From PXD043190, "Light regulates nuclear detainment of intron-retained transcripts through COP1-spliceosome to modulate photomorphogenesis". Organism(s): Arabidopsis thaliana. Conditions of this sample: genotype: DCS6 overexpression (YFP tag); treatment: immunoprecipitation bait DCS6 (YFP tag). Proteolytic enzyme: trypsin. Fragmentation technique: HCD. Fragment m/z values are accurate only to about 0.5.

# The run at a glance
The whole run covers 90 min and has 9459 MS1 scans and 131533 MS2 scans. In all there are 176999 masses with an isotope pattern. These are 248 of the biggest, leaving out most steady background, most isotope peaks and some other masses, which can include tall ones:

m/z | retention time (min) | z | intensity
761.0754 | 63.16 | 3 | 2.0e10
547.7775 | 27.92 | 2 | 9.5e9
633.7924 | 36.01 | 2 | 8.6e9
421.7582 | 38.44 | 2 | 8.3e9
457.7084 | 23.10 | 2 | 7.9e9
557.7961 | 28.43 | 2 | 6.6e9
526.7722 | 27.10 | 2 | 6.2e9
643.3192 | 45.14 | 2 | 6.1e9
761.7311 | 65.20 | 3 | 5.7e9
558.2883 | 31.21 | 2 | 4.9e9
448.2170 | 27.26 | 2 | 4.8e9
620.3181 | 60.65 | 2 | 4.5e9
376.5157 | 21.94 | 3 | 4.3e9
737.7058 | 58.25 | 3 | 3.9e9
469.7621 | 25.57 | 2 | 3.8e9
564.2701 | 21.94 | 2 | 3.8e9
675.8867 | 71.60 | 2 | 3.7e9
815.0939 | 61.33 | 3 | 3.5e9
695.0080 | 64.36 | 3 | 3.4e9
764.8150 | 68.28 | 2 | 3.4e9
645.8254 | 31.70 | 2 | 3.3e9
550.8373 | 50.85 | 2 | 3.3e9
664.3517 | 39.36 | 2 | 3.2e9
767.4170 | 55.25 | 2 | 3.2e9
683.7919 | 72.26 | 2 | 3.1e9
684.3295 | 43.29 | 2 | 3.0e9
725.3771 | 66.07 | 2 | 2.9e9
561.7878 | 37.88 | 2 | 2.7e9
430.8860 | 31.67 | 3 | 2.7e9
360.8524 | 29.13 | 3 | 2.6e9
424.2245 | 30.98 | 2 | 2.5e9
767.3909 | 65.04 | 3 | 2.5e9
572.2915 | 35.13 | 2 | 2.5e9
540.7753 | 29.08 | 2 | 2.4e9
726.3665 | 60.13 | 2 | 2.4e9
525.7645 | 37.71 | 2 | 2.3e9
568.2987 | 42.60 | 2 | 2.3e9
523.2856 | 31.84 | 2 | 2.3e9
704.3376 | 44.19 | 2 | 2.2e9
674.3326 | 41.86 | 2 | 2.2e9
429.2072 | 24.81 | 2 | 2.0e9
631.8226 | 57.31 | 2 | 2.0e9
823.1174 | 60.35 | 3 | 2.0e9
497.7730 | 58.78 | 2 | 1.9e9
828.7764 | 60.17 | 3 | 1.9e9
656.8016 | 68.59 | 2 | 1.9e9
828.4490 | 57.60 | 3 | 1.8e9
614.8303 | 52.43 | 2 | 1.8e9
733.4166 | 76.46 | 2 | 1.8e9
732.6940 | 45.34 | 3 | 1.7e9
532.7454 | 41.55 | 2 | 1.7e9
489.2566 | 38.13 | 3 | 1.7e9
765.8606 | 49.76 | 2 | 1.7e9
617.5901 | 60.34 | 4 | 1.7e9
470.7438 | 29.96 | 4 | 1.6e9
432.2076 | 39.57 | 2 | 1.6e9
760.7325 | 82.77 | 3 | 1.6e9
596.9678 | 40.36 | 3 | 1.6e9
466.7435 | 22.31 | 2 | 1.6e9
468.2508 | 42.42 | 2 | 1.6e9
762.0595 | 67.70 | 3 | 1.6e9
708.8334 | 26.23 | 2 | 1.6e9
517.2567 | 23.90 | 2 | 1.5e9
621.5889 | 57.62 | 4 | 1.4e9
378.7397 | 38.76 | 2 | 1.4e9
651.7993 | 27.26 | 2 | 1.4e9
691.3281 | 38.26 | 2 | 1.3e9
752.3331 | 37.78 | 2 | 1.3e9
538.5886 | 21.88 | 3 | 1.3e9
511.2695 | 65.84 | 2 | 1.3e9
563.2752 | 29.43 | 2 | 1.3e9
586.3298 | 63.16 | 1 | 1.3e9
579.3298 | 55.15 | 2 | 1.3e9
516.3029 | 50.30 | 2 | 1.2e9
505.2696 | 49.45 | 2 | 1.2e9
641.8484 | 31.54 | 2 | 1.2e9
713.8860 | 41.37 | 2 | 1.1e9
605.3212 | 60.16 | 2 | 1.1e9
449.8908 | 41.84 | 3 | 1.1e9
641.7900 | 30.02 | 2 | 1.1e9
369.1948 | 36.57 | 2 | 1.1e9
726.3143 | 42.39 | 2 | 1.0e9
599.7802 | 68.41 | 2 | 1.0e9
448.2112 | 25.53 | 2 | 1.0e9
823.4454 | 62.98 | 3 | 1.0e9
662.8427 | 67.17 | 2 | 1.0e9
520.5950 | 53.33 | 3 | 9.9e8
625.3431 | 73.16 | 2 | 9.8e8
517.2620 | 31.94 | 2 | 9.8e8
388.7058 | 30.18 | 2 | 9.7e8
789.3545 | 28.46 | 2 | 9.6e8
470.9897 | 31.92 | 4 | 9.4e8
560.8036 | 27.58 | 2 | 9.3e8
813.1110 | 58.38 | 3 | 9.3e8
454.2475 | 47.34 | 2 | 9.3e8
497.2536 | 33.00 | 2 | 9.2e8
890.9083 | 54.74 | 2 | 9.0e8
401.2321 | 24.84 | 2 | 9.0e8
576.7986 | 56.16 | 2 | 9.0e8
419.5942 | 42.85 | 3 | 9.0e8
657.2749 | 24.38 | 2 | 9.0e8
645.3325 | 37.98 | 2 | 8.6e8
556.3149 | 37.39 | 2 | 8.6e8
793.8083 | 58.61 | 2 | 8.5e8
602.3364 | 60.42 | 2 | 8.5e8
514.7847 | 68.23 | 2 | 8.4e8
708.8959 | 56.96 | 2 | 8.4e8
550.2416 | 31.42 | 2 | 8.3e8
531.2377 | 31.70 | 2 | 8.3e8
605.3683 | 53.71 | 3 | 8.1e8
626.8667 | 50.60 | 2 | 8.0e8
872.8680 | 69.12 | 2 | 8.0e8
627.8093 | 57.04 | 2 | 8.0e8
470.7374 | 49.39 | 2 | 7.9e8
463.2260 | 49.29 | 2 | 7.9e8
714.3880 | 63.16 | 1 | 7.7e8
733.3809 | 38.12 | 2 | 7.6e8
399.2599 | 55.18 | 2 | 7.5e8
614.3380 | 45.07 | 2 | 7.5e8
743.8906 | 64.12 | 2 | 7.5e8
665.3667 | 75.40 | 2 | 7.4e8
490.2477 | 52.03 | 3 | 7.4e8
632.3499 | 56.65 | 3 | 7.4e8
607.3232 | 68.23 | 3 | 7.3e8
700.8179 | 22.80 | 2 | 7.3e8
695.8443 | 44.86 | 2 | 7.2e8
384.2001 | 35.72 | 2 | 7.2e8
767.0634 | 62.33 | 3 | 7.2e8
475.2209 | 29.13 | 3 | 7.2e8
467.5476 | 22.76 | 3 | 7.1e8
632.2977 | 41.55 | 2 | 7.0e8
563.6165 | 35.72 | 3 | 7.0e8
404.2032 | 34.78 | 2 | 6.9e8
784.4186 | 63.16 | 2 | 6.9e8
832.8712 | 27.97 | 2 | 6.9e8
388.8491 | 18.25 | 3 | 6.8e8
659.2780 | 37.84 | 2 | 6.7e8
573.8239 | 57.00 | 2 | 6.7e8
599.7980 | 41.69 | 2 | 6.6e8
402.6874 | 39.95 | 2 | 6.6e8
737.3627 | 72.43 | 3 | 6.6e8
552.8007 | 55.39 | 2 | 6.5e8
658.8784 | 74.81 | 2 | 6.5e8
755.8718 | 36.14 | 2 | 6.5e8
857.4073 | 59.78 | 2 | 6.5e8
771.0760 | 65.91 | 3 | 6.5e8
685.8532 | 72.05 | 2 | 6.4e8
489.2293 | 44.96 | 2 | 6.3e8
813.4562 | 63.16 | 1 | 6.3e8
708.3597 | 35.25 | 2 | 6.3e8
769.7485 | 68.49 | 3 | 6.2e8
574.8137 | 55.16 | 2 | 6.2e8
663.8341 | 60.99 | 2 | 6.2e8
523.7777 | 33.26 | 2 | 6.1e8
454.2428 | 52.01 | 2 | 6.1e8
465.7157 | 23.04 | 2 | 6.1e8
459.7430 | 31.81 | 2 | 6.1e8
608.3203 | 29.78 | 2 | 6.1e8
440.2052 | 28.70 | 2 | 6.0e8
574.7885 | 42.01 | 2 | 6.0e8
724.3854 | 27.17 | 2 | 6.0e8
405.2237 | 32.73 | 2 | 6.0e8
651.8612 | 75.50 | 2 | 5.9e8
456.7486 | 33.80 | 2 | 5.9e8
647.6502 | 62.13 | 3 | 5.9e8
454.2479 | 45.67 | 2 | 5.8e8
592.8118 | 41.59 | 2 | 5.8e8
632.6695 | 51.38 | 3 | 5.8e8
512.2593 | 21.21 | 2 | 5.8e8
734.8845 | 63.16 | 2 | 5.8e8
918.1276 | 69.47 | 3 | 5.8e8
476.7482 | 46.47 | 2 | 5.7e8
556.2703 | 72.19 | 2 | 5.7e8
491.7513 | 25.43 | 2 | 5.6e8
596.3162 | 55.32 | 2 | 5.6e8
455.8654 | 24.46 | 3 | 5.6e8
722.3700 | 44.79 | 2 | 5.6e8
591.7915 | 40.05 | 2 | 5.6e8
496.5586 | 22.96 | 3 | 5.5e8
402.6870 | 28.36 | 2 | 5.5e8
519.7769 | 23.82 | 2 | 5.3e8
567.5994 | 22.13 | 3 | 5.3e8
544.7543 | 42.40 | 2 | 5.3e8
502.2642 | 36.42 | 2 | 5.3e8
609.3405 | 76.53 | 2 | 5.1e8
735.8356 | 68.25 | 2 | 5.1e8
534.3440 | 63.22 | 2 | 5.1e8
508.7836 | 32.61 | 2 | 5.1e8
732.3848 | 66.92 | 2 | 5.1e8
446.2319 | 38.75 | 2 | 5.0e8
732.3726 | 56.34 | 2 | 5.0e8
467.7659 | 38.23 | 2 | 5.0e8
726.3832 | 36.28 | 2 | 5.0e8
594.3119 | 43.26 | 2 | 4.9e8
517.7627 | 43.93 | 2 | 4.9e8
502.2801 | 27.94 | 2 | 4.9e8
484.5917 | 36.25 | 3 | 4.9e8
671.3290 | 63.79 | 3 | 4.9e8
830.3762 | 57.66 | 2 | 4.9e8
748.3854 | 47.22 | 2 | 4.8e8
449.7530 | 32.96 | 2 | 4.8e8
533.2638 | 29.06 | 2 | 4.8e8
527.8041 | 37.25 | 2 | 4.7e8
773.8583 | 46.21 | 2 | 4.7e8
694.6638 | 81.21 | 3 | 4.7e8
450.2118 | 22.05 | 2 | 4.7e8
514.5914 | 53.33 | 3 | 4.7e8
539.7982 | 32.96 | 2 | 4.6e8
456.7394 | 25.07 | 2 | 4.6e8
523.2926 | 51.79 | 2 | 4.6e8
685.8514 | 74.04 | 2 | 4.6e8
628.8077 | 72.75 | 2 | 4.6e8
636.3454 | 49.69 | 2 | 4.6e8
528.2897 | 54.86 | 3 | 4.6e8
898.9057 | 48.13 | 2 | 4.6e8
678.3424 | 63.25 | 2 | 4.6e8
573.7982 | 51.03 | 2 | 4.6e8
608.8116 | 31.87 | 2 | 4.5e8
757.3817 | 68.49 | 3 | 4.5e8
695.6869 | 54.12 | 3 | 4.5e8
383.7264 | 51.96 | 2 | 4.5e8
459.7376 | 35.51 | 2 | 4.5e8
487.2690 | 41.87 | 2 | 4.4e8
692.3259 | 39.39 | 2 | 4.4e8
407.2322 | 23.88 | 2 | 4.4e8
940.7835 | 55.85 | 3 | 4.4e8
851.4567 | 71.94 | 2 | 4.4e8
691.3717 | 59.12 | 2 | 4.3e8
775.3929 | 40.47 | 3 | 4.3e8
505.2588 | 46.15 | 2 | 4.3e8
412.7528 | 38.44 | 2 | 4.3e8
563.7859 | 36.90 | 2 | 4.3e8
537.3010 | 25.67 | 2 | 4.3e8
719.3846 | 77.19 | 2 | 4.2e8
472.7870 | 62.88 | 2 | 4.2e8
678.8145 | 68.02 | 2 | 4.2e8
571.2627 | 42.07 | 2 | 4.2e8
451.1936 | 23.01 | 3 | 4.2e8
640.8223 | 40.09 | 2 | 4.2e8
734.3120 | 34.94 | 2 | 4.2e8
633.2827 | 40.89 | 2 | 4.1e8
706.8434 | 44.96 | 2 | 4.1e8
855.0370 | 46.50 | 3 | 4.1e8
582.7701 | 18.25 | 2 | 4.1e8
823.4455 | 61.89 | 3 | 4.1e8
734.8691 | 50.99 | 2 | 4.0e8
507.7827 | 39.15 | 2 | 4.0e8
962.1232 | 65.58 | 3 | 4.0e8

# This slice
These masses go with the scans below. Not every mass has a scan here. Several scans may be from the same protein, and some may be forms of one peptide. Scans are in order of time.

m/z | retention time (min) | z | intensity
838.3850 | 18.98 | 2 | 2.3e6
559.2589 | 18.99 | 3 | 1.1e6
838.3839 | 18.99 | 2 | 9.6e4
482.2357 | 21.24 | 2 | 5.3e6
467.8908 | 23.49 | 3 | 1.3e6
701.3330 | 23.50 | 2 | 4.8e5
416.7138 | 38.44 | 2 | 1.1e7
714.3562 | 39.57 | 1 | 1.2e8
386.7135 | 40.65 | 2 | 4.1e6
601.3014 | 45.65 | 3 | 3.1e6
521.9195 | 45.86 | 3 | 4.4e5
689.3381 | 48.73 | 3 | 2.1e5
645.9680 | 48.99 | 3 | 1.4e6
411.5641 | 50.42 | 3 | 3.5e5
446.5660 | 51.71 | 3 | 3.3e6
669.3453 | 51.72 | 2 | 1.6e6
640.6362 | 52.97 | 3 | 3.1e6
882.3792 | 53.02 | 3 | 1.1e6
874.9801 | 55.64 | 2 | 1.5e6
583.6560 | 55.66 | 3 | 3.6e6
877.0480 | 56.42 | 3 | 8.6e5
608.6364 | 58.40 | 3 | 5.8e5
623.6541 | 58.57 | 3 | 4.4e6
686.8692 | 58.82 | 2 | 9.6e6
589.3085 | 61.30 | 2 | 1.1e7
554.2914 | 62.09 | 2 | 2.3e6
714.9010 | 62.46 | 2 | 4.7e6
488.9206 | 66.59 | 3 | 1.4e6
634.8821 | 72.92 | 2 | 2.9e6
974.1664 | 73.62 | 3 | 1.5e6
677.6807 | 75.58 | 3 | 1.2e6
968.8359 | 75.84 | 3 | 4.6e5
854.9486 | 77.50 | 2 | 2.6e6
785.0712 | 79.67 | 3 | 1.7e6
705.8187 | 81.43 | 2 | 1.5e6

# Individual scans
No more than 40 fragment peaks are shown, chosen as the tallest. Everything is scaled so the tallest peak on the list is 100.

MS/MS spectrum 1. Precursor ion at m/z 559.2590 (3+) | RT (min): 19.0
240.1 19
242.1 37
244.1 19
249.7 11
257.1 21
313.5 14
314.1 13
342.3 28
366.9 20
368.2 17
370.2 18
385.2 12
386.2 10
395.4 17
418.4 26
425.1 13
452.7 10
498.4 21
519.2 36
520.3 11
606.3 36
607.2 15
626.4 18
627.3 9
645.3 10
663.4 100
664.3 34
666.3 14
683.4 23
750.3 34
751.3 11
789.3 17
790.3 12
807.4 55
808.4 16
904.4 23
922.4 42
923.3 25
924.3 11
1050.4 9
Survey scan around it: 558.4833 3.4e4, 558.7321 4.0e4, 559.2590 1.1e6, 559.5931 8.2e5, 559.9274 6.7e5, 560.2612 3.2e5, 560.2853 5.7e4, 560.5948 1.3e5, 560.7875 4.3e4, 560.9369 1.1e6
Peptide matches:
1. LQQQQGADGSGSTNER [firm, 99%]
Ions assigned: 242.1 = b2; 342.3 = a3 or b6^2; 370.2 = b3; 395.4 = y8-18^2; 418.4 = y3; 498.4 = b4; 519.2 = y4; 520.3 = y4 isotope; 606.3 = y5; 607.2 = y5 isotope; 626.4 = b5; 627.3 = b5 isotope; 663.4 = y6; 664.3 = y6 isotope; 666.3 = b6-17; 683.4 = b6; 750.3 = y7; 807.4 = y8; 808.4 = y8 isotope; 922.4 = y9; 923.3 = y9 isotope; 1050.4 = y11

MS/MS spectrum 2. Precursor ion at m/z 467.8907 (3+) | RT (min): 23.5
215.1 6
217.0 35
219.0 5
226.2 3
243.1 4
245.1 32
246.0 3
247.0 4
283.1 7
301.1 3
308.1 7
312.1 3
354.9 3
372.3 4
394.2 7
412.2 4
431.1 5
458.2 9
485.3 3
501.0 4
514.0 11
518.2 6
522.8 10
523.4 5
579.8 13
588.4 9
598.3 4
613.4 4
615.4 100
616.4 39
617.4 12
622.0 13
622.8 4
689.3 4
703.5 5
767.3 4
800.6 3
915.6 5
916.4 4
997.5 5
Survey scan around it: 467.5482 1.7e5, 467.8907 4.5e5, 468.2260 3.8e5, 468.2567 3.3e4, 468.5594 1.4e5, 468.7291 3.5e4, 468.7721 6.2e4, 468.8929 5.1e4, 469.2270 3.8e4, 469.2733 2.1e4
Peptide matches:
1. DEIEDGKPSAANR [firm, 99%]
Ions assigned: 217.0 = a2; 245.1 = b2; 308.1 = y6^2; 372.3 = y7^2; 394.2 = b7^2; 431.1 = y4; 458.2 = y9^2; 514.0 = y10-18^2; 518.2 = y5; 522.8 = y10^2; 579.8 = y11^2; 615.4 = y6; 616.4 = y6 isotope; 800.6 = y8; 915.6 = y9; 916.4 = y9 isotope

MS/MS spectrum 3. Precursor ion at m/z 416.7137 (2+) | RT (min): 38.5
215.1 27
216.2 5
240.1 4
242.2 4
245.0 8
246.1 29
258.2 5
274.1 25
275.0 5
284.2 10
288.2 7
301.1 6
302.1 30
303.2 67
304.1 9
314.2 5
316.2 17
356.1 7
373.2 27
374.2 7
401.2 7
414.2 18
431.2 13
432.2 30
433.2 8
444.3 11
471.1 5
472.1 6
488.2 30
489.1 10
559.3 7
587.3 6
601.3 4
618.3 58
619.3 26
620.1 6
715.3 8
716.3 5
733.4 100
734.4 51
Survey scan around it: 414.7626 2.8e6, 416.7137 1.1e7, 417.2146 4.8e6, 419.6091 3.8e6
Peptide matches:
1. VDWEGVK [firm, 98%]
Ions assigned: 215.1 = b2; 246.1 = y2; 303.2 = y3; 373.2 = a3; 401.2 = b3; 414.2 = y4-18; 432.2 = y4; 433.2 = y4 isotope; 559.3 = a5; 587.3 = b5; 601.3 = y5-17; 618.3 = y5; 619.3 = y5 isotope; 715.3 = y6-18; 733.4 = y6; 734.4 = y6 isotope

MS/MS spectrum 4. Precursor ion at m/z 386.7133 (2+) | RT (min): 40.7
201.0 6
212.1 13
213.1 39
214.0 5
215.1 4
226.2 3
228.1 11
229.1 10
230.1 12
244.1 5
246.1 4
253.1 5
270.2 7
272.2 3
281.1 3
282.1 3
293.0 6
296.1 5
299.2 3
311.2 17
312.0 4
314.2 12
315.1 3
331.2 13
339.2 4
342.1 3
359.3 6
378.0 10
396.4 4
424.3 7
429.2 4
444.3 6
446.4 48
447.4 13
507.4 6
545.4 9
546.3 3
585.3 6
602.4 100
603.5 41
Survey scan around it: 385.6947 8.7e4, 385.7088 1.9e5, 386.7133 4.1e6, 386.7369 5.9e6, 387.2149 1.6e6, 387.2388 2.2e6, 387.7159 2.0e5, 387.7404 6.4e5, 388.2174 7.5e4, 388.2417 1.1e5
Peptide matches:
1. GLGVDIGAA [fair, 80%]
Ions assigned: 228.1 = b3; 331.2 = y4; 378.0 = precursor-18^2; 424.3 = b5-18; 446.4 = y5; 447.4 = y5 isotope; 545.4 = y6; 546.3 = y6 isotope; 602.4 = y7; 603.5 = y7 isotope

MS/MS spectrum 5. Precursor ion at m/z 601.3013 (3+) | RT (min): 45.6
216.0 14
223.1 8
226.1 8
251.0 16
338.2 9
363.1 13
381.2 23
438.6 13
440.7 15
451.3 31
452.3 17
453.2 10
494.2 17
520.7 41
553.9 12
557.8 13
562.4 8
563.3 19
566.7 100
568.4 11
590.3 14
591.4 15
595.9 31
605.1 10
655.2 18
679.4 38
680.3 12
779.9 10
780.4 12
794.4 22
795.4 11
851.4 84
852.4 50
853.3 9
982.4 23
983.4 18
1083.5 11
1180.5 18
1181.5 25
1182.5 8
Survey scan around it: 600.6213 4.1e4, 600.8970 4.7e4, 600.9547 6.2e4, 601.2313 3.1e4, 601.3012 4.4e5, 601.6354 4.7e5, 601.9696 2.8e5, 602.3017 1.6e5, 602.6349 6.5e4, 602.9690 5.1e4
Peptide matches:
1. NEHLKPTMGDIDLYR [firm, 99%]
Ions assigned: 216.0 = a2; 226.1 = b2-18 or y3^2; 338.2 = y2; 363.1 = b3-18; 381.2 = b3; 451.3 = y3; 494.2 = b4; 520.7 = y13^3; 562.4 = b10^2; 563.3 = y14^3; 655.2 = y11^2; 679.4 = y5; 680.3 = y5 isotope; 779.9 = y13^2; 794.4 = y6; 795.4 = y6 isotope; 851.4 = y7; 852.4 = y7 isotope; 982.4 = y8; 983.4 = y8 isotope; 1083.5 = y9; 1180.5 = y10

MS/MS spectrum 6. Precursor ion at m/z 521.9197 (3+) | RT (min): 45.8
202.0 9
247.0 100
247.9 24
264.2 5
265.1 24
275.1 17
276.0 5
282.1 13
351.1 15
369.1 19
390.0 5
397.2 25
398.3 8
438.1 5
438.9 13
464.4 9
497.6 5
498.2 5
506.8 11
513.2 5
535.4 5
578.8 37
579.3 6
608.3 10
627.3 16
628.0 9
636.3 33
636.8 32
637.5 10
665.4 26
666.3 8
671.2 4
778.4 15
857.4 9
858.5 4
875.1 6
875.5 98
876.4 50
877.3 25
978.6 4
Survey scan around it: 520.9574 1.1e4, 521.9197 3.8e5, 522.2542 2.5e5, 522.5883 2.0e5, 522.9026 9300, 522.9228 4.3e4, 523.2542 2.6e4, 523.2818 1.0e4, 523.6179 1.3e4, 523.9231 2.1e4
Peptide matches:
1. EYDSGHPLGSGIGFK [firm, 99%]
Ions assigned: 265.1 = a2; 275.1 = b2-18; 351.1 = y3; 438.1 = y9^2; 464.4 = y4; 506.8 = y10^2; 513.2 = b10-18^2; 535.4 = y11^2; 578.8 = y12^2; 608.3 = y6; 636.8 = y13^2; 665.4 = y7; 666.3 = y7 isotope; 671.2 = b6-18; 778.4 = y8; 875.5 = y9; 876.4 = y9 isotope

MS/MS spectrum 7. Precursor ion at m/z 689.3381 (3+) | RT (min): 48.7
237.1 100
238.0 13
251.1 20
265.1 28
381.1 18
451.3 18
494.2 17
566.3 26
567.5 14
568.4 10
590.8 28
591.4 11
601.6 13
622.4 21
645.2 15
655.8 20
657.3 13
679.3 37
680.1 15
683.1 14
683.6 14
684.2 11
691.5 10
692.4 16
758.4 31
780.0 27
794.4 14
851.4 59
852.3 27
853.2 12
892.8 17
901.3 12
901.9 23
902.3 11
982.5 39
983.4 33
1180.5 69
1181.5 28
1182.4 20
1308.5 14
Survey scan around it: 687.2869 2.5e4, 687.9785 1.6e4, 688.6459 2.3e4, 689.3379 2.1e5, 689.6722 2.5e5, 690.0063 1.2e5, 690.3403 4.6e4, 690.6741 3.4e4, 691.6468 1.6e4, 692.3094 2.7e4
Against scan 5, this peptide measures about 264.11 Da heavier. The peaks in common include that scan's y3, y5, y6, y7, y8, y10 and y13^2. Shifted by that mass: scan 5's b3 to 645.2 (b5 here), b4 to 758.4 (b6 here).
Peptide matches:
1. TYNEHLKPTMGDIDLYR [firm, 99%]
Ions assigned: 237.1 = a2; 265.1 = b2; 451.3 = y3; 566.3 = y4; 590.8 = y10^2; 601.6 = y15^3; 645.2 = b5; 655.8 = y16^3; 679.3 = y5; 680.1 = y5 isotope; 683.6 = precursor-18^3; 758.4 = b6; 780.0 = y13^2; 794.4 = y6; 851.4 = y7; 852.3 = y7 isotope; 901.9 = y15^2; 982.5 = y8; 1180.5 = y10; 1181.5 = y10 isotope

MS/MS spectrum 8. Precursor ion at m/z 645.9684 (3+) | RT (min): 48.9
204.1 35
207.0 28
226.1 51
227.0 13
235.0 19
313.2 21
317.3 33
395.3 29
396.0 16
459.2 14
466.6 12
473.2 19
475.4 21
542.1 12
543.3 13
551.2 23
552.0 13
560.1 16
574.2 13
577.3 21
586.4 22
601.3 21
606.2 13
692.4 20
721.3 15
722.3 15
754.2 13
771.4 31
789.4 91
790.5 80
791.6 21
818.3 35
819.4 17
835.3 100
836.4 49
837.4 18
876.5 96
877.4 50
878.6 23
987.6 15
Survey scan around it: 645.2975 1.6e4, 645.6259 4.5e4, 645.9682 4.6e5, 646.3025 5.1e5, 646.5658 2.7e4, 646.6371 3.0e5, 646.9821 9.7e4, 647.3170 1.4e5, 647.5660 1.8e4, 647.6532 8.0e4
Peptide matches:
1. AYSHM(ox)DNPQSPDFLLGK [firm, 99%]
Ions assigned: 204.1 = y2; 207.0 = a2; 235.0 = b2; 317.3 = y3; 395.3 = y7^2; 459.2 = b4; 466.6 = b8^2; 551.2 = y10^2; 574.2 = b10^2; 577.3 = y5; 606.2 = b5; 692.4 = y6; 721.3 = b6; 754.2 = b13^2; 771.4 = y7-18; 789.4 = y7; 835.3 = b7; 836.4 = b7 isotope; 876.5 = y8; 877.4 = y8 isotope

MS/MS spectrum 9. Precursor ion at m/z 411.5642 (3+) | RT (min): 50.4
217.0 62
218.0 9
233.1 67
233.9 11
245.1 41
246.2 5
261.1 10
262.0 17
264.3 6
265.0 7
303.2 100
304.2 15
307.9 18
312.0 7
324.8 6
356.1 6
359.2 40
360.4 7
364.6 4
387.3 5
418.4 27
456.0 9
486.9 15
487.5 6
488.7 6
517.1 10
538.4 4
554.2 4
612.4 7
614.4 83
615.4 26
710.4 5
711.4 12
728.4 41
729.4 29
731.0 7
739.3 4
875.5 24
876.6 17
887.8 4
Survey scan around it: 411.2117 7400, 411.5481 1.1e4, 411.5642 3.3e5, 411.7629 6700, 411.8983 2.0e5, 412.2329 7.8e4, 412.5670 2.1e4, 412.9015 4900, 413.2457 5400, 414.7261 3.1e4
Peptide matches:
1. FLPFNPVDKR [firm, 99%]
Ions assigned: 233.1 = a2; 261.1 = b2; 303.2 = y2; 307.9 = y5^2; 364.6 = y6^2; 418.4 = y3; 486.9 = y8^2; 517.1 = y4; 614.4 = y5; 615.4 = y5 isotope; 710.4 = y6-18; 711.4 = y6-17; 728.4 = y6; 875.5 = y7; 876.6 = y7 isotope

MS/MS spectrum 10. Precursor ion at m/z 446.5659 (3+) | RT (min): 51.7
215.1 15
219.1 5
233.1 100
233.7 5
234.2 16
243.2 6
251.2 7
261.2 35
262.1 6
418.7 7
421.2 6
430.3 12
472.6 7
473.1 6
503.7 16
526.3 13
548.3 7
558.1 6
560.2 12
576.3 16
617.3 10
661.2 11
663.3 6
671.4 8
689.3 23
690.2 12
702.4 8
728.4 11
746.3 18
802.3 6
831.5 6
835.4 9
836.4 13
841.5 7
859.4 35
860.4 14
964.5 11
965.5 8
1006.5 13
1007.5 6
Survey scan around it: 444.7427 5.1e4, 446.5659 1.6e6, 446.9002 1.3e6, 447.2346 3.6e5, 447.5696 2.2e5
Peptide matches:
1. IFLEDGHHIGIS [firm, 99%]
Ions assigned: 219.1 = y2; 233.1 = a2; 243.2 = b2-18; 261.2 = b2; 526.3 = y5; 560.2 = b10^2; 617.3 = b11^2; 663.3 = y6; 702.4 = y7-18; 835.4 = y8; 964.5 = y9; 965.5 = y9 isotope

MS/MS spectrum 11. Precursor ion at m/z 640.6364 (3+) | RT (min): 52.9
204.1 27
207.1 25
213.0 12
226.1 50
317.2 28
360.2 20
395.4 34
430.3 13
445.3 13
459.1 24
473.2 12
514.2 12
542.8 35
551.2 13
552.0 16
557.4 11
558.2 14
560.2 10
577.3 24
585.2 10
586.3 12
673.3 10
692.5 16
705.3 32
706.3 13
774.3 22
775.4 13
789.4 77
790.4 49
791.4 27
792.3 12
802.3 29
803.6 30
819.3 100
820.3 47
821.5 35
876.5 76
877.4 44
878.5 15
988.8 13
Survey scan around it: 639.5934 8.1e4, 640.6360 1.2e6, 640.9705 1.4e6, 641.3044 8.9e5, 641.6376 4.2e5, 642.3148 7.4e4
Compared with scan 8, the neutral mass is about 16.00 Da lighter. Recurring here: scan 8's y2, y3, y5, y6, y7, y7^2, y8 and y10^2. Shifted by that mass: scan 8's b6 to 705.3, b7 to 819.3.
Peptide matches:
1. AYSHMDNPQSPDFLLGK [firm, 99%]
Ions assigned: 204.1 = y2; 207.1 = a2; 317.2 = y3; 395.4 = y7^2; 430.3 = y4; 459.1 = b4; 551.2 = y10^2; 557.4 = b10-18^2; 577.3 = y5; 692.5 = y6; 705.3 = b6; 706.3 = b6 isotope; 789.4 = y7; 790.4 = y7 isotope; 802.3 = b14^2 or b7-17; 819.3 = b7; 820.3 = b7 isotope; 876.5 = y8; 877.4 = y8 isotope

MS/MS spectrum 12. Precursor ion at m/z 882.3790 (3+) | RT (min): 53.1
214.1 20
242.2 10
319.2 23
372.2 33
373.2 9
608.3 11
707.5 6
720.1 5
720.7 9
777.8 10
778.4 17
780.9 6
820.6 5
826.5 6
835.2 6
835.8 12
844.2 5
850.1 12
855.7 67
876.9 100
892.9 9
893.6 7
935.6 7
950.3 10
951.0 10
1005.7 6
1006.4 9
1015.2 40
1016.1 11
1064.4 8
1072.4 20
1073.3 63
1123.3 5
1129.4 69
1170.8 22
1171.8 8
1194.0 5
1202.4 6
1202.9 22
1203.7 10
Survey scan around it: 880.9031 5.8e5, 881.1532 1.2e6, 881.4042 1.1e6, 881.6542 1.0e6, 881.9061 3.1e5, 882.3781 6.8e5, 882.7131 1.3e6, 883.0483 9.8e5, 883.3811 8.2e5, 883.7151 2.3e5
Peptide matches:
1. QLM(ox)LDEDDDDRFGGSDLVSSDGSR [firm, 99%]
Ions assigned: 214.1 = a2; 242.2 = b2; 319.2 = y3; 372.2 = b3-17; 373.2 = b3-17 isotope; 608.3 = y6; 707.5 = y7; 720.7 = y14^2; 777.8 = y15^2; 820.6 = y8; 826.5 = y16-18^2; 835.8 = y16^2; 844.2 = b7-17; 855.7 = b15^2; 892.9 = y17^2; 935.6 = y9; 950.3 = y18^2; 1006.4 = y19-17^2 or y19-18^2; 1015.2 = y19^2; 1072.4 = y20^2; 1073.3 = b9-18; 1129.4 = y21^2; 1202.9 = y22^2

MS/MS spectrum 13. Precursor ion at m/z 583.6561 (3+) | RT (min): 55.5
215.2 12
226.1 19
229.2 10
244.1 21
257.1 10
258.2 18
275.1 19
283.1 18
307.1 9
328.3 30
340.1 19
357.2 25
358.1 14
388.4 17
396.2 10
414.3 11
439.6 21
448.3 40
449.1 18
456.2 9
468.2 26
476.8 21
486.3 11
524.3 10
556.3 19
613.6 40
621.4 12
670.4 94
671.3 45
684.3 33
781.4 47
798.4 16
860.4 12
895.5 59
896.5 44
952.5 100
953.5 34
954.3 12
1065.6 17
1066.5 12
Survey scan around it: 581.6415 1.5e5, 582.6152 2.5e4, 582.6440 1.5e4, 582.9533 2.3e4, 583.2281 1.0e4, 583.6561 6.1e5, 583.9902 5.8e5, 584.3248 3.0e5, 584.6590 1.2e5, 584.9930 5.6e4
Peptide matches:
1. VVELDQLGPQGPQLQK [firm, 99%]
Ions assigned: 258.2 = y2-17; 275.1 = y2; 307.1 = y5^2; 328.3 = b3; 388.4 = y3; 448.3 = y8^2; 556.3 = b5; 670.4 = y6; 671.3 = y6 isotope; 684.3 = b6; 781.4 = y7-17; 798.4 = y7; 895.5 = y8; 952.5 = y9; 953.5 = y9 isotope; 1065.6 = y10; 1066.5 = y10 isotope

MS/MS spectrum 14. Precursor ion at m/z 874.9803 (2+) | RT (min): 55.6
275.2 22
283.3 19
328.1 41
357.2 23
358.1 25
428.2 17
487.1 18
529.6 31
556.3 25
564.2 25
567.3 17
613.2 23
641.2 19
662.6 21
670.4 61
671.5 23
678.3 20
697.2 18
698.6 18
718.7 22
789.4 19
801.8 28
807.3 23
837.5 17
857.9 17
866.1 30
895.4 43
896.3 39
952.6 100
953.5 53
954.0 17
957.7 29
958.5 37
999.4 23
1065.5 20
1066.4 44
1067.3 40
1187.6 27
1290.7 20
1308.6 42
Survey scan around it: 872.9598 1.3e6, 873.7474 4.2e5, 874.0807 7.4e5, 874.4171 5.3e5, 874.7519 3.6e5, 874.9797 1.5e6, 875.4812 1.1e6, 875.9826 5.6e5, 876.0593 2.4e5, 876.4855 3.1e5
Same neutral mass as scan 13, at another charge and at about the same time. The peaks in common include scan 13's b3, b5, y2, y6, y8, y9 and y10.
Peptide matches:
1. VVELDQLGPQGPQLQK [firm, 99%]
Ions assigned: 275.2 = y2; 328.1 = b3; 556.3 = b5; 613.2 = y5; 670.4 = y6; 671.5 = y6 isotope; 837.5 = b8-17; 866.1 = precursor-18^2; 895.4 = y8; 952.6 = y9; 953.5 = y9 isotope; 1065.5 = y10; 1290.7 = y12-18; 1308.6 = y12

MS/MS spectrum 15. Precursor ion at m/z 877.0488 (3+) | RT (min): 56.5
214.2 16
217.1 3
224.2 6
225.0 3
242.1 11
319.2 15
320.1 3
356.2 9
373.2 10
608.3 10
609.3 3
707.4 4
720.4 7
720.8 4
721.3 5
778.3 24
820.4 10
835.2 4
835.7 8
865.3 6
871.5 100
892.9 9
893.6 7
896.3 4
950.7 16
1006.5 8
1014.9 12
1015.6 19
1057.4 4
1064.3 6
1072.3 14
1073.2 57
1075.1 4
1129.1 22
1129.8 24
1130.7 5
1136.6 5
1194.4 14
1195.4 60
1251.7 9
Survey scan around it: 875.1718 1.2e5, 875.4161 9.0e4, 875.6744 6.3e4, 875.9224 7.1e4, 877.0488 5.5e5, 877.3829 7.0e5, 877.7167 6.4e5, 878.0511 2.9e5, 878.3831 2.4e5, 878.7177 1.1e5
Against scan 12, the neutral mass is about 15.99 Da lighter. Recurring here: that scan's y8, y14^2, y15^2, y17^2, y18^2, y19^2, y20^2 and y21^2.
Peptide matches:
1. QLMLDEDDDDRFGGSDLVSSDGSR [firm, 99%]
Ions assigned: 214.2 = a2; 224.2 = b2-18; 242.1 = b2; 319.2 = y3; 356.2 = b3-17; 373.2 = b3; 608.3 = y6; 609.3 = y6 isotope; 707.4 = y7; 720.4 = y14^2; 778.3 = y15^2; 820.4 = y8; 892.9 = y17^2; 896.3 = b16-18^2; 950.7 = y18^2; 1014.9 = y19^2; 1057.4 = b9-18; 1072.3 = y20^2; 1129.1 = y21^2; 1136.6 = y12; 1194.4 = y22^2

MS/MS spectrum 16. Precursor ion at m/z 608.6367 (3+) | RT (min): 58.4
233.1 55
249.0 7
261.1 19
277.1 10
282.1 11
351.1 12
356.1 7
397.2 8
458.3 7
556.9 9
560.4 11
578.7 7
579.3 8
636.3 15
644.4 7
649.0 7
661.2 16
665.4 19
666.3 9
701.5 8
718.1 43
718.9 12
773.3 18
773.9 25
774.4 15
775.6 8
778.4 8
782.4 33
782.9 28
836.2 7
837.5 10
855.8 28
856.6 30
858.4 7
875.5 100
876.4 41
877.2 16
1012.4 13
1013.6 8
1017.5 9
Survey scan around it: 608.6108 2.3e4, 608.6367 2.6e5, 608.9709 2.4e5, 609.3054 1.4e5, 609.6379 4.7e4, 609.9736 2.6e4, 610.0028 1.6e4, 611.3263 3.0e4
Relative to scan 6, the neutral mass is about 260.15 Da heavier. Shared peaks include that scan's y3, y7, y8, y9, y12^2 and y13^2.
Peptide matches:
1. IFEYDSGHPLGSGIGFK [firm, 99%]
Ions assigned: 233.1 = a2; 261.1 = b2; 277.1 = y2-17 or b4^2; 351.1 = y3; 579.3 = y12^2; 636.3 = y13^2; 665.4 = y7; 666.3 = y7 isotope; 718.1 = y14^2; 773.3 = y15-18^2; 778.4 = y8; 782.4 = y15^2; 855.8 = y16^2; 858.4 = y9-17; 875.5 = y9; 876.4 = y9 isotope; 1012.4 = y10; 1013.6 = y10 isotope

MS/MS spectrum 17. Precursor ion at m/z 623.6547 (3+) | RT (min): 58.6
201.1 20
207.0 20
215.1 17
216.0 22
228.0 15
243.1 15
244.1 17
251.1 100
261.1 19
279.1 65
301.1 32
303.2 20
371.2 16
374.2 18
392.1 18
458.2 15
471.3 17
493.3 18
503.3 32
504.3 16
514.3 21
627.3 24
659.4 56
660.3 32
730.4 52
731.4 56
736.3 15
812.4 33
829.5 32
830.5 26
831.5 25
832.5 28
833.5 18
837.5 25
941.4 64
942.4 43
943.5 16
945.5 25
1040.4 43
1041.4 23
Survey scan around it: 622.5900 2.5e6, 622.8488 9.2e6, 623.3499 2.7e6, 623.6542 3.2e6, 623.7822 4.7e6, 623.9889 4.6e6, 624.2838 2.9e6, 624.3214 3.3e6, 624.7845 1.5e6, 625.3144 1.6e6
Peptide matches:
1. LHDNFNAEVVAGVIENK [firm, 99%]
Ions assigned: 243.1 = y2-18; 244.1 = y2-17; 251.1 = b2; 261.1 = y2; 371.2 = b6^2; 471.3 = b8^2; 503.3 = y4; 627.3 = b5; 659.4 = y6; 660.3 = y6 isotope; 730.4 = y7; 731.4 = b14-18^2; 812.4 = b7; 829.5 = y8; 941.4 = b8; 942.4 = b8 isotope; 1040.4 = b9; 1041.4 = b9 isotope

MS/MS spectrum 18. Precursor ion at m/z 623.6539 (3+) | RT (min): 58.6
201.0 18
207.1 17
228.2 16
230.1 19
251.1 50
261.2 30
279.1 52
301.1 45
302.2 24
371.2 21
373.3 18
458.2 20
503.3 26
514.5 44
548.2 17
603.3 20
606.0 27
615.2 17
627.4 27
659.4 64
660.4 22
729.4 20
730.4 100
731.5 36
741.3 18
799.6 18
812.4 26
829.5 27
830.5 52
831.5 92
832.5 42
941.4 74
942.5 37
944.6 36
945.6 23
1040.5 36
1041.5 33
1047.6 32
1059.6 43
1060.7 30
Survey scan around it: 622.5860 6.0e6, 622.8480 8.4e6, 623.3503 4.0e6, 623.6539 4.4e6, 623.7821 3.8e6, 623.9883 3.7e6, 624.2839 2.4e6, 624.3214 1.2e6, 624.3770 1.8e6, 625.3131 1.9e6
Same precursor as scan 17 and at about the same time. Recurring here: scan 17's b7, b8, b9, y2, y4, y6, y7 and y8.
Peptide matches:
1. LHDNFNAEVVAGVIENK [firm, 99%]
Ions assigned: 251.1 = b2; 261.2 = y2; 371.2 = b6^2; 373.3 = y3-17; 503.3 = y4; 606.0 = b11^2; 627.4 = b5; 659.4 = y6; 660.4 = y6 isotope; 730.4 = y7; 731.5 = y7 isotope; 741.3 = b6; 812.4 = b7; 829.5 = y8; 941.4 = b8; 942.5 = b8 isotope; 1040.5 = b9

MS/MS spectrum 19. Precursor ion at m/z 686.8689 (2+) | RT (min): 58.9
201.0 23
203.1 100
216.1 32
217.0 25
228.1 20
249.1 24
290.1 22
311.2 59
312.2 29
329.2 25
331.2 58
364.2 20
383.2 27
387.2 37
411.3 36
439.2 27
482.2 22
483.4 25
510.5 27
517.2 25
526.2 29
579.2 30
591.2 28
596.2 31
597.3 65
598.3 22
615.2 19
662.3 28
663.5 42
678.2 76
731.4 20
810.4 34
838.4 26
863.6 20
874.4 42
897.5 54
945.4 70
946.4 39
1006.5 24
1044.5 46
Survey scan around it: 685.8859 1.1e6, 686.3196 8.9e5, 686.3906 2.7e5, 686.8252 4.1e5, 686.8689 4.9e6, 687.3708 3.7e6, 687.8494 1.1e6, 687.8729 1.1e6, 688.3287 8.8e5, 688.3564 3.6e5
Peptide matches:
1. QSIVADIESVKPS [firm, 99%]
Ions assigned: 203.1 = y2; 216.1 = b2; 311.2 = b3-18; 329.2 = b3; 331.2 = y3; 482.2 = b5-17; 517.2 = y5; 579.2 = y11^2; 678.2 = precursor-18^2; 838.4 = b8-18; 874.4 = y8; 945.4 = y9; 946.4 = y9 isotope; 1044.5 = y10

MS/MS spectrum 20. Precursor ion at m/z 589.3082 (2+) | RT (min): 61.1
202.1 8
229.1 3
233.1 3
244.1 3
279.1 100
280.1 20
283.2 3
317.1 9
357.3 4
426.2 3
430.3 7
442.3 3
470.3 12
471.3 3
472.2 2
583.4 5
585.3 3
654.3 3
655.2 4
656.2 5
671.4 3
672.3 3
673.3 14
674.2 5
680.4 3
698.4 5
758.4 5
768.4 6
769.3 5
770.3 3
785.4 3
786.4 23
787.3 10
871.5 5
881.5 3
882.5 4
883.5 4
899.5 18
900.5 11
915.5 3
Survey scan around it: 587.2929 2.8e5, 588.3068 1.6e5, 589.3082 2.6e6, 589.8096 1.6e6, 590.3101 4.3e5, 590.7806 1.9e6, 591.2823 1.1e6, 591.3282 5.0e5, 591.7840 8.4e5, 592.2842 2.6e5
Peptide matches:
1. NSDLKDILPY [firm, 99%]
Ions assigned: 202.1 = b2; 279.1 = y2; 317.1 = b3; 430.3 = b4; 655.2 = b6-18; 656.2 = b6-17; 673.3 = b6; 674.2 = b6 isotope; 758.4 = a7; 768.4 = b7-18; 786.4 = b7; 787.3 = b7 isotope; 871.5 = a8; 881.5 = b8-18; 882.5 = b8-17; 899.5 = b8; 900.5 = b8 isotope

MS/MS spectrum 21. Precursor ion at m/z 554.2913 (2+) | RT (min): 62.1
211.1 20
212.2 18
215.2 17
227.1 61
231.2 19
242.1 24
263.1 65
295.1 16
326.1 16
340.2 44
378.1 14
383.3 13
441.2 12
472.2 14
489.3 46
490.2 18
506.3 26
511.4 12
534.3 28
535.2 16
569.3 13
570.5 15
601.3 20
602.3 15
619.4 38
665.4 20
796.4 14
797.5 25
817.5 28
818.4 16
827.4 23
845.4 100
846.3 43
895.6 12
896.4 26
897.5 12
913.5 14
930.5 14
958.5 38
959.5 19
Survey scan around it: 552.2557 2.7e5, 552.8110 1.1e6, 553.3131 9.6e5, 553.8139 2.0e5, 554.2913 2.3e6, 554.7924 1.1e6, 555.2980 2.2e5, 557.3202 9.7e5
Peptide matches:
1. LKTEFPELM [firm, 99%]
Ions assigned: 242.1 = b2; 263.1 = y2; 326.1 = b3-17; 472.2 = b4; 489.3 = y4; 490.2 = y4 isotope; 601.3 = b5-18; 619.4 = b5; 817.5 = a7; 827.4 = b7-18; 845.4 = b7; 846.3 = b7 isotope; 930.5 = a8; 958.5 = b8; 959.5 = b8 isotope

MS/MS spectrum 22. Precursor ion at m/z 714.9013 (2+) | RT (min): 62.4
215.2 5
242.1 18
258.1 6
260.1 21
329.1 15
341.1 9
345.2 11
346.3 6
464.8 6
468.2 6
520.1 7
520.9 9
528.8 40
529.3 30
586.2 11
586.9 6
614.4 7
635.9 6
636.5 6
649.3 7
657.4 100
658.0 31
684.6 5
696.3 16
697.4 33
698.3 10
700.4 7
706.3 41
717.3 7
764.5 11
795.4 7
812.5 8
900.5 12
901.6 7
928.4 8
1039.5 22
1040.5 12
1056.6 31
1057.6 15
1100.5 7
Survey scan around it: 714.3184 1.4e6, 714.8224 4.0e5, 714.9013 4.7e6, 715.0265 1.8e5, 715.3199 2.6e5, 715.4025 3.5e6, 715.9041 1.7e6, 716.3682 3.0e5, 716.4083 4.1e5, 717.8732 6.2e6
Peptide matches:
1. DSGLPFTIIRPGR [good, 90%]
Ions assigned: 215.2 = y2-17; 242.1 = b3-18; 260.1 = b3; 329.1 = y3; 345.2 = a4; 468.2 = y4-17; 528.8 = y9^2; 657.4 = y12^2; 700.4 = b7-18; 706.3 = precursor-18^2; 795.4 = y7-17; 812.5 = y7; 1039.5 = y9-17; 1040.5 = y9-17 isotope; 1056.6 = y9; 1057.6 = y9 isotope; 1100.5 = b10

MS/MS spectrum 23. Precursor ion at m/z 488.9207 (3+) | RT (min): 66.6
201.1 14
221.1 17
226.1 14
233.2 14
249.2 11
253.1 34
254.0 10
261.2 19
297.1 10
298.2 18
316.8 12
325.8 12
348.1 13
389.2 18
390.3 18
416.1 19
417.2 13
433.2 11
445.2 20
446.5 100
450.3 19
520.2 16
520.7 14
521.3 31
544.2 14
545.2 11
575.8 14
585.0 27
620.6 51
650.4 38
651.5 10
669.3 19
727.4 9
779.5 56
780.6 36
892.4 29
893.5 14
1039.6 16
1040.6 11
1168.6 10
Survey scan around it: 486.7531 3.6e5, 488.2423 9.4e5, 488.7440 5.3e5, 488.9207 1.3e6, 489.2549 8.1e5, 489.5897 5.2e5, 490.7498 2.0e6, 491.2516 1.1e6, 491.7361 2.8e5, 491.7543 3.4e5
Peptide matches:
1. AGPAEFIEEAFKR [firm, 99%]
Ions assigned: 226.1 = b3; 261.2 = y4^2; 297.1 = b4; 325.8 = y5^2; 433.2 = y3-17; 446.5 = y11^3 or y7^2; 450.3 = y3; 520.2 = y8^2; 521.3 = y4; 575.8 = y9-18^2; 585.0 = y9^2; 620.6 = y10^2; 650.4 = y5; 651.5 = y5 isotope; 669.3 = y11^2; 779.5 = y6; 780.6 = y6 isotope; 892.4 = y7; 893.5 = y7 isotope; 1039.6 = y8; 1040.6 = y8 isotope; 1168.6 = y9

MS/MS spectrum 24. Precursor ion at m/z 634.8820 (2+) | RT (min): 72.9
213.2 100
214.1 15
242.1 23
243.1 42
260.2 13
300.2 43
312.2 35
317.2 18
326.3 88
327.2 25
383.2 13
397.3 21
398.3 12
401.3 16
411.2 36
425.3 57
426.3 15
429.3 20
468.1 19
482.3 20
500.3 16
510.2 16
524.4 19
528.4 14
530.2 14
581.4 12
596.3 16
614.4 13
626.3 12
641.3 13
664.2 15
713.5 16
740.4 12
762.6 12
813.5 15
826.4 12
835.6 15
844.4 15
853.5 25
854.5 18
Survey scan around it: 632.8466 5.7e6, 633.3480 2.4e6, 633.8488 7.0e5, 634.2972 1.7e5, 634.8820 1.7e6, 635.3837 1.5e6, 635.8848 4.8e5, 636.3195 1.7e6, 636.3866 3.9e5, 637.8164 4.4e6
Peptide matches:
1. LVLVVGGTGGVGQL [firm, 99%]
Ions assigned: 213.2 = b2; 242.1 = y2-18; 243.1 = y2-17; 260.2 = y2; 300.2 = y3-17; 317.2 = y3; 326.3 = b3; 397.3 = a4; 425.3 = b4; 426.3 = b4 isotope; 524.4 = b5; 530.2 = y6; 581.4 = b6; 826.4 = y10-18; 835.6 = b10-18; 844.4 = y10; 853.5 = b10; 854.5 = b10 isotope

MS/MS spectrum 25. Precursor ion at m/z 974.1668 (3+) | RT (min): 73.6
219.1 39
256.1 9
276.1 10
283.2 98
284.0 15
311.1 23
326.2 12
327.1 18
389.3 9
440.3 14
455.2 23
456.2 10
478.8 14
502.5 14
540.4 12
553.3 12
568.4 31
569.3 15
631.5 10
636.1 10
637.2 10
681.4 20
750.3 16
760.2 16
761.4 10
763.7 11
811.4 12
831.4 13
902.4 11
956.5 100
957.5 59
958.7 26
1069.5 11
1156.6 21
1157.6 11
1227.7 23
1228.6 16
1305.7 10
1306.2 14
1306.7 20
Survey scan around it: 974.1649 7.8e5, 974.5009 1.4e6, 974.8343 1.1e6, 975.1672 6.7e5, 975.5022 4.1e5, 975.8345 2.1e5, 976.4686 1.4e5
Peptide matches:
1. M(ox)YPSAALLGTDKDSNIASIPVEELIEK [good, 90%]
Ions assigned: 276.1 = y2; 283.2 = a2; 311.1 = b2; 389.3 = y3; 478.8 = y8^2; 631.5 = y5; 681.4 = b13-18^2; 750.3 = b7; 760.2 = y6; 761.4 = y6 isotope; 902.4 = b9-18; 956.5 = y8; 957.5 = y8 isotope; 1069.5 = y9; 1156.6 = y10; 1157.6 = y10 isotope; 1227.7 = y11; 1228.6 = y11 isotope; 1306.2 = y25^2

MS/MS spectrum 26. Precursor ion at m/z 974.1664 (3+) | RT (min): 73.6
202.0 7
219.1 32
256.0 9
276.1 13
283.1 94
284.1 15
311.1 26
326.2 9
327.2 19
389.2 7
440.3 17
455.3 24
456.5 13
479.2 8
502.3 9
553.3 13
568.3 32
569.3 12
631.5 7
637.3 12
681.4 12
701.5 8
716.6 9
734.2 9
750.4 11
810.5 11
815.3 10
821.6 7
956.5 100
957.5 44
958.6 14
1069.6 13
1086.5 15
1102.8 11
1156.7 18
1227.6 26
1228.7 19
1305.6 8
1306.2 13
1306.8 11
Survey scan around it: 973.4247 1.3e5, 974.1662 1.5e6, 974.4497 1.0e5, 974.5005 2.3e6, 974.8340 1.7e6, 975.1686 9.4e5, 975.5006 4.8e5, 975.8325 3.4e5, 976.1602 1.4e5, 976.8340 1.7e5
Same precursor as scan 25 and at about the same time. Shared peaks include scan 25's y2, y3, y5, y8, y8^2, y9, y10 and y11.
Peptide matches:
1. M(ox)YPSAALLGTDKDSNIASIPVEELIEK [good, 90%]
Ions assigned: 276.1 = y2; 283.1 = a2; 311.1 = b2; 389.2 = y3; 479.2 = y8^2; 502.3 = y4; 631.5 = y5; 637.3 = b6; 681.4 = b13-18^2; 734.2 = b14^2; 750.4 = b7; 956.5 = y8; 957.5 = y8 isotope; 1069.6 = y9; 1086.5 = y20^2; 1156.7 = y10; 1227.6 = y11; 1228.7 = y11 isotope; 1305.6 = y25^2

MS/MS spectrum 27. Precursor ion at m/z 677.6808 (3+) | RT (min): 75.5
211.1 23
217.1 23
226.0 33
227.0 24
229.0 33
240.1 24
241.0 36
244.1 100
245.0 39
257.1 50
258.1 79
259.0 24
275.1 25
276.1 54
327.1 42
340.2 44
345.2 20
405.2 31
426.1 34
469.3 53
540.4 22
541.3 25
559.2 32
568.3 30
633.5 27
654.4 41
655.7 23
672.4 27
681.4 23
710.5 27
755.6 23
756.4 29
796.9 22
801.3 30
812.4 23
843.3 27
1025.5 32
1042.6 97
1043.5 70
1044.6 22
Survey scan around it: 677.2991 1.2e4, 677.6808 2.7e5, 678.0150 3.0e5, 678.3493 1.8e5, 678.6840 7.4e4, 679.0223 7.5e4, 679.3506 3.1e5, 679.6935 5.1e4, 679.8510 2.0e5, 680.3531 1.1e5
Peptide matches:
1. NETVDLEKIPIEEVFQQ [firm, 99%]
Ions assigned: 244.1 = b2; 257.1 = y2-18; 275.1 = y2; 327.1 = b3-18; 345.2 = b3; 541.3 = b5-18; 559.2 = b5; 756.4 = b13^2; 796.9 = b14-17^2 or b14-18^2; 801.3 = b7; 1042.6 = b9; 1043.5 = b9 isotope

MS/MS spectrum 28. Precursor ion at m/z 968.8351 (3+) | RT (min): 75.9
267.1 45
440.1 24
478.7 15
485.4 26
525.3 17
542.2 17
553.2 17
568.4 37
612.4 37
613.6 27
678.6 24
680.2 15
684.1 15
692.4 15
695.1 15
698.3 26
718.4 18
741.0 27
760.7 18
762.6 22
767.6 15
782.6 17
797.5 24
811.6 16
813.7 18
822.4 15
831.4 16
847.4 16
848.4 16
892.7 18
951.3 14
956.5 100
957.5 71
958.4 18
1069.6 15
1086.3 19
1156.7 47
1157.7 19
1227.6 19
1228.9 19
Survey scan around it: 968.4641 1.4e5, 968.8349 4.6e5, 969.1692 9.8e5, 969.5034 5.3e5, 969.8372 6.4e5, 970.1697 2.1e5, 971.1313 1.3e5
Compared with scan 26, the neutral mass is about 15.99 Da lighter. Shared peaks include that scan's y8, y9, y10, y11 and y20^2.
Peptide matches:
1. MYPSAALLGTDKDSNIASIPVEELIEK [good, 90%]
Ions assigned: 267.1 = a2; 485.4 = y4-17; 847.4 = b8; 956.5 = y8; 957.5 = y8 isotope; 1069.6 = y9; 1086.3 = y20^2; 1156.7 = y10; 1157.7 = y10 isotope; 1227.6 = y11

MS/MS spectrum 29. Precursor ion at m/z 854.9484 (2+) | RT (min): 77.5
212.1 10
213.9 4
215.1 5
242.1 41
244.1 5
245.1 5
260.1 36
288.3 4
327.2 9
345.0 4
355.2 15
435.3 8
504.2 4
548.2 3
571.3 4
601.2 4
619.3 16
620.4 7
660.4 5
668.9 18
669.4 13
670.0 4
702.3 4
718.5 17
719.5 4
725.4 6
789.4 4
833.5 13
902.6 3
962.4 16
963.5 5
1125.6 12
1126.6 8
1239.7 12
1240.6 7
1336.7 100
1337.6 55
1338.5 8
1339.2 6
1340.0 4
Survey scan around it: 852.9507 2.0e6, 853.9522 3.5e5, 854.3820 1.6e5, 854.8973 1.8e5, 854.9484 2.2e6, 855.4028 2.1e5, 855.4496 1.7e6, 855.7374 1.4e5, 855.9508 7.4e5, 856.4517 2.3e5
Peptide matches:
1. SATLPNYEDVALFLR [firm, 99%]
Ions assigned: 242.1 = b3-18; 260.1 = b3; 288.3 = y2; 355.2 = b4-18; 435.3 = y3; 548.2 = y4; 619.3 = y5; 668.9 = y11^2; 718.5 = y6; 719.5 = y6 isotope; 725.4 = y12^2; 833.5 = y7; 962.4 = y8; 1125.6 = y9; 1126.6 = y9 isotope; 1239.7 = y10; 1240.6 = y10 isotope; 1336.7 = y11; 1337.6 = y11 isotope

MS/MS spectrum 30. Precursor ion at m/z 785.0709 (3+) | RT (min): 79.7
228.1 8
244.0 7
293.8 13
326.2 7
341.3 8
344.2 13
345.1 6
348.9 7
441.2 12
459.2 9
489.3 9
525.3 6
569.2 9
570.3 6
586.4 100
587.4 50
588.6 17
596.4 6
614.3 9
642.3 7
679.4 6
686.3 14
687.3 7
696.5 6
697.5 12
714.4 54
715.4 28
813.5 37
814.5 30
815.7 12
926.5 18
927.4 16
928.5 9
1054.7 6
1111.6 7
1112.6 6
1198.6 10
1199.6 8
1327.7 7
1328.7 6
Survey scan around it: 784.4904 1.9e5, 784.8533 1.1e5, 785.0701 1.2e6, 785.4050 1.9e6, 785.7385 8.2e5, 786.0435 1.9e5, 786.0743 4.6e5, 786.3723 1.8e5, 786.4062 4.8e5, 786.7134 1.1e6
Peptide matches:
1. MTKKEEEHVVESLNLPDVAGK [good, 85%]
Ions assigned: 293.8 = y6^2; 344.2 = b3-17; 489.3 = y5 or b4; 569.2 = y6-17; 586.4 = y6; 587.4 = y6 isotope; 714.4 = b12^2; 813.5 = y8; 926.5 = y9; 1111.6 = y20^2; 1112.6 = b9

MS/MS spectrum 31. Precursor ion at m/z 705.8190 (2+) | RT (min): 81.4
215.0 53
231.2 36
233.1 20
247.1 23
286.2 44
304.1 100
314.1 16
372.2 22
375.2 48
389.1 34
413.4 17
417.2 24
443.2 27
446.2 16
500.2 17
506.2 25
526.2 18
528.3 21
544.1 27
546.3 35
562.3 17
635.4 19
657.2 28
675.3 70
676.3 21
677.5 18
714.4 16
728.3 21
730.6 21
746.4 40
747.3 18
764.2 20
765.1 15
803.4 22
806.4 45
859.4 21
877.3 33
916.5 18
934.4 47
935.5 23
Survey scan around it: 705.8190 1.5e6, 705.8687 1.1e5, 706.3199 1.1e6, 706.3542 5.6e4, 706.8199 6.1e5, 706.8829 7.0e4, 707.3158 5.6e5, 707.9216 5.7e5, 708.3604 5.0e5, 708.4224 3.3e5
Peptide matches:
1. MTAIEEMAGMDVL [firm, 99%]
Ions assigned: 215.0 = b2-18; 231.2 = y2; 233.1 = b2; 286.2 = b3-18; 304.1 = b3; 417.2 = b4; 528.3 = b5-18; 546.3 = b5; 657.2 = b6-18; 675.3 = b6; 676.3 = b6 isotope; 806.4 = b7; 859.4 = b8-18; 877.3 = b8; 916.5 = b9-18; 934.4 = b9; 935.5 = b9 isotope

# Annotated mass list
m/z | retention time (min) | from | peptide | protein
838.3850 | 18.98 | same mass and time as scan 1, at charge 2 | LQQQQGADGSGSTNER | UPL3
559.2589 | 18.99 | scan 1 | LQQQQGADGSGSTNER | UPL3
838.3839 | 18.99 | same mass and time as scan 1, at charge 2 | LQQQQGADGSGSTNER | UPL3
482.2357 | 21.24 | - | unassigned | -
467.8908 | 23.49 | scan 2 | DEIEDGKPSAANR | UPL3
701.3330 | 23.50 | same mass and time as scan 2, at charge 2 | DEIEDGKPSAANR | UPL3
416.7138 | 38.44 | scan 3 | VDWEGVK | ROQH
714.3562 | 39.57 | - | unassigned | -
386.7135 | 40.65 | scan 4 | GLGVDIGAA (uncertain) | hypothetical protein (A0A7G2F1J5), if the peptide is right
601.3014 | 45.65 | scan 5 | NEHLKPTMGDIDLYR | BRR2A
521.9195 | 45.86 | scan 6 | EYDSGHPLGSGIGFK | NRS/ER
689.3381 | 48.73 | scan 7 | TYNEHLKPTMGDIDLYR | BRR2A
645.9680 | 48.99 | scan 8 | AYSHM(ox)DNPQSPDFLLGK | BRR2A
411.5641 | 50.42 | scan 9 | FLPFNPVDKR | AHA1 (or a close relative)
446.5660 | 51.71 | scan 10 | IFLEDGHHIGIS | ASP1
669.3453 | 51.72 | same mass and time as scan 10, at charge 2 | IFLEDGHHIGIS | ASP1
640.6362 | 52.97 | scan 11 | AYSHMDNPQSPDFLLGK | BRR2A
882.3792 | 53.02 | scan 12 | QLM(ox)LDEDDDDRFGGSDLVSSDGSR | UPL3
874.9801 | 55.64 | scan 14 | VVELDQLGPQGPQLQK | hypothetical protein (A0A7G2F1J5)
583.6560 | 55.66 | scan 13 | VVELDQLGPQGPQLQK | hypothetical protein (A0A7G2F1J5)
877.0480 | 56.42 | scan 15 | QLMLDEDDDDRFGGSDLVSSDGSR | UPL3
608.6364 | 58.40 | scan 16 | IFEYDSGHPLGSGIGFK | NRS/ER
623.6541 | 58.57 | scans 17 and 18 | LHDNFNAEVVAGVIENK | BRR2A
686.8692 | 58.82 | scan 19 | QSIVADIESVKPS | NRS/ER
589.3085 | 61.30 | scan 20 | NSDLKDILPY | BRR2A
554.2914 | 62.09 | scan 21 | LKTEFPELM | NRS/ER
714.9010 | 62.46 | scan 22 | DSGLPFTIIRPGR | ROQH
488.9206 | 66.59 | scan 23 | AGPAEFIEEAFKR | hypothetical protein (A0A7G2F1J5)
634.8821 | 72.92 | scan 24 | LVLVVGGTGGVGQL | ROQH
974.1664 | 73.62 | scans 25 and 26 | M(ox)YPSAALLGTDKDSNIASIPVEELIEK | AHA1
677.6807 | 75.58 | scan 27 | NETVDLEKIPIEEVFQQ | AHA1 (or a close relative)
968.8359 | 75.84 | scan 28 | MYPSAALLGTDKDSNIASIPVEELIEK | AHA1
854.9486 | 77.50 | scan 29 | SATLPNYEDVALFLR | BRR2A
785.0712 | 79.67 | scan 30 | MTKKEEEHVVESLNLPDVAGK | -
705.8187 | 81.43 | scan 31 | MTAIEEMAGMDVL | AHA1 (or a close relative)

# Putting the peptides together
- Scans 1, 2, 12 and 15: 3 peptides of E3 ubiquitin-protein ligase UPL3 (UPL3, Q6WWW4). These scans cover residues 1239-1262, 1446-1461 and 1547-1559 of its 1888 residues.
- Scans 3, 22 and 24: 3 peptides of NAD(P)-binding Rossmann-fold superfamily protein (ROQH, F4JSP1). These scans cover residues 75-88, 169-175 and 225-237 of its 338 residues.
- Scans 5, 7, 8, 11, 17, 18, 20 and 29: 6 peptides of DExH-box ATP-dependent RNA helicase DExH12 (BRR2A, Q9SYP1). These scans cover residues 676-690, 795-804, 1024-1040, 1604-1620 and 1759-1775 of its 2171 residues.
- Scans 6, 16, 19 and 21: 4 peptides of Bifunctional dTDP-4-dehydrorhamnose 3,5-epimerase/dTDP-4-dehydrorhamnose reductase (NRS/ER, Q9LQ04). These scans cover residues 50-62, 116-132 and 272-280 of its 301 residues.
- Scans 9, 25, 26, 27, 28 and 31: 4 peptides of ATPase 1, plasma membrane-type (AHA1, P20649). These scans cover residues 9-25, 314-326, 397-406 and 531-557 of its 949 residues. 3 of the peptides could also come from a close relative.
- Scans 13, 14 and 23: 2 peptides of hypothetical protein (AT9943_LOCUS16979, A0A7G2F1J5). These scans cover residues 109-124 and 376-388 of its 509 residues. Scan 4 may belong here too.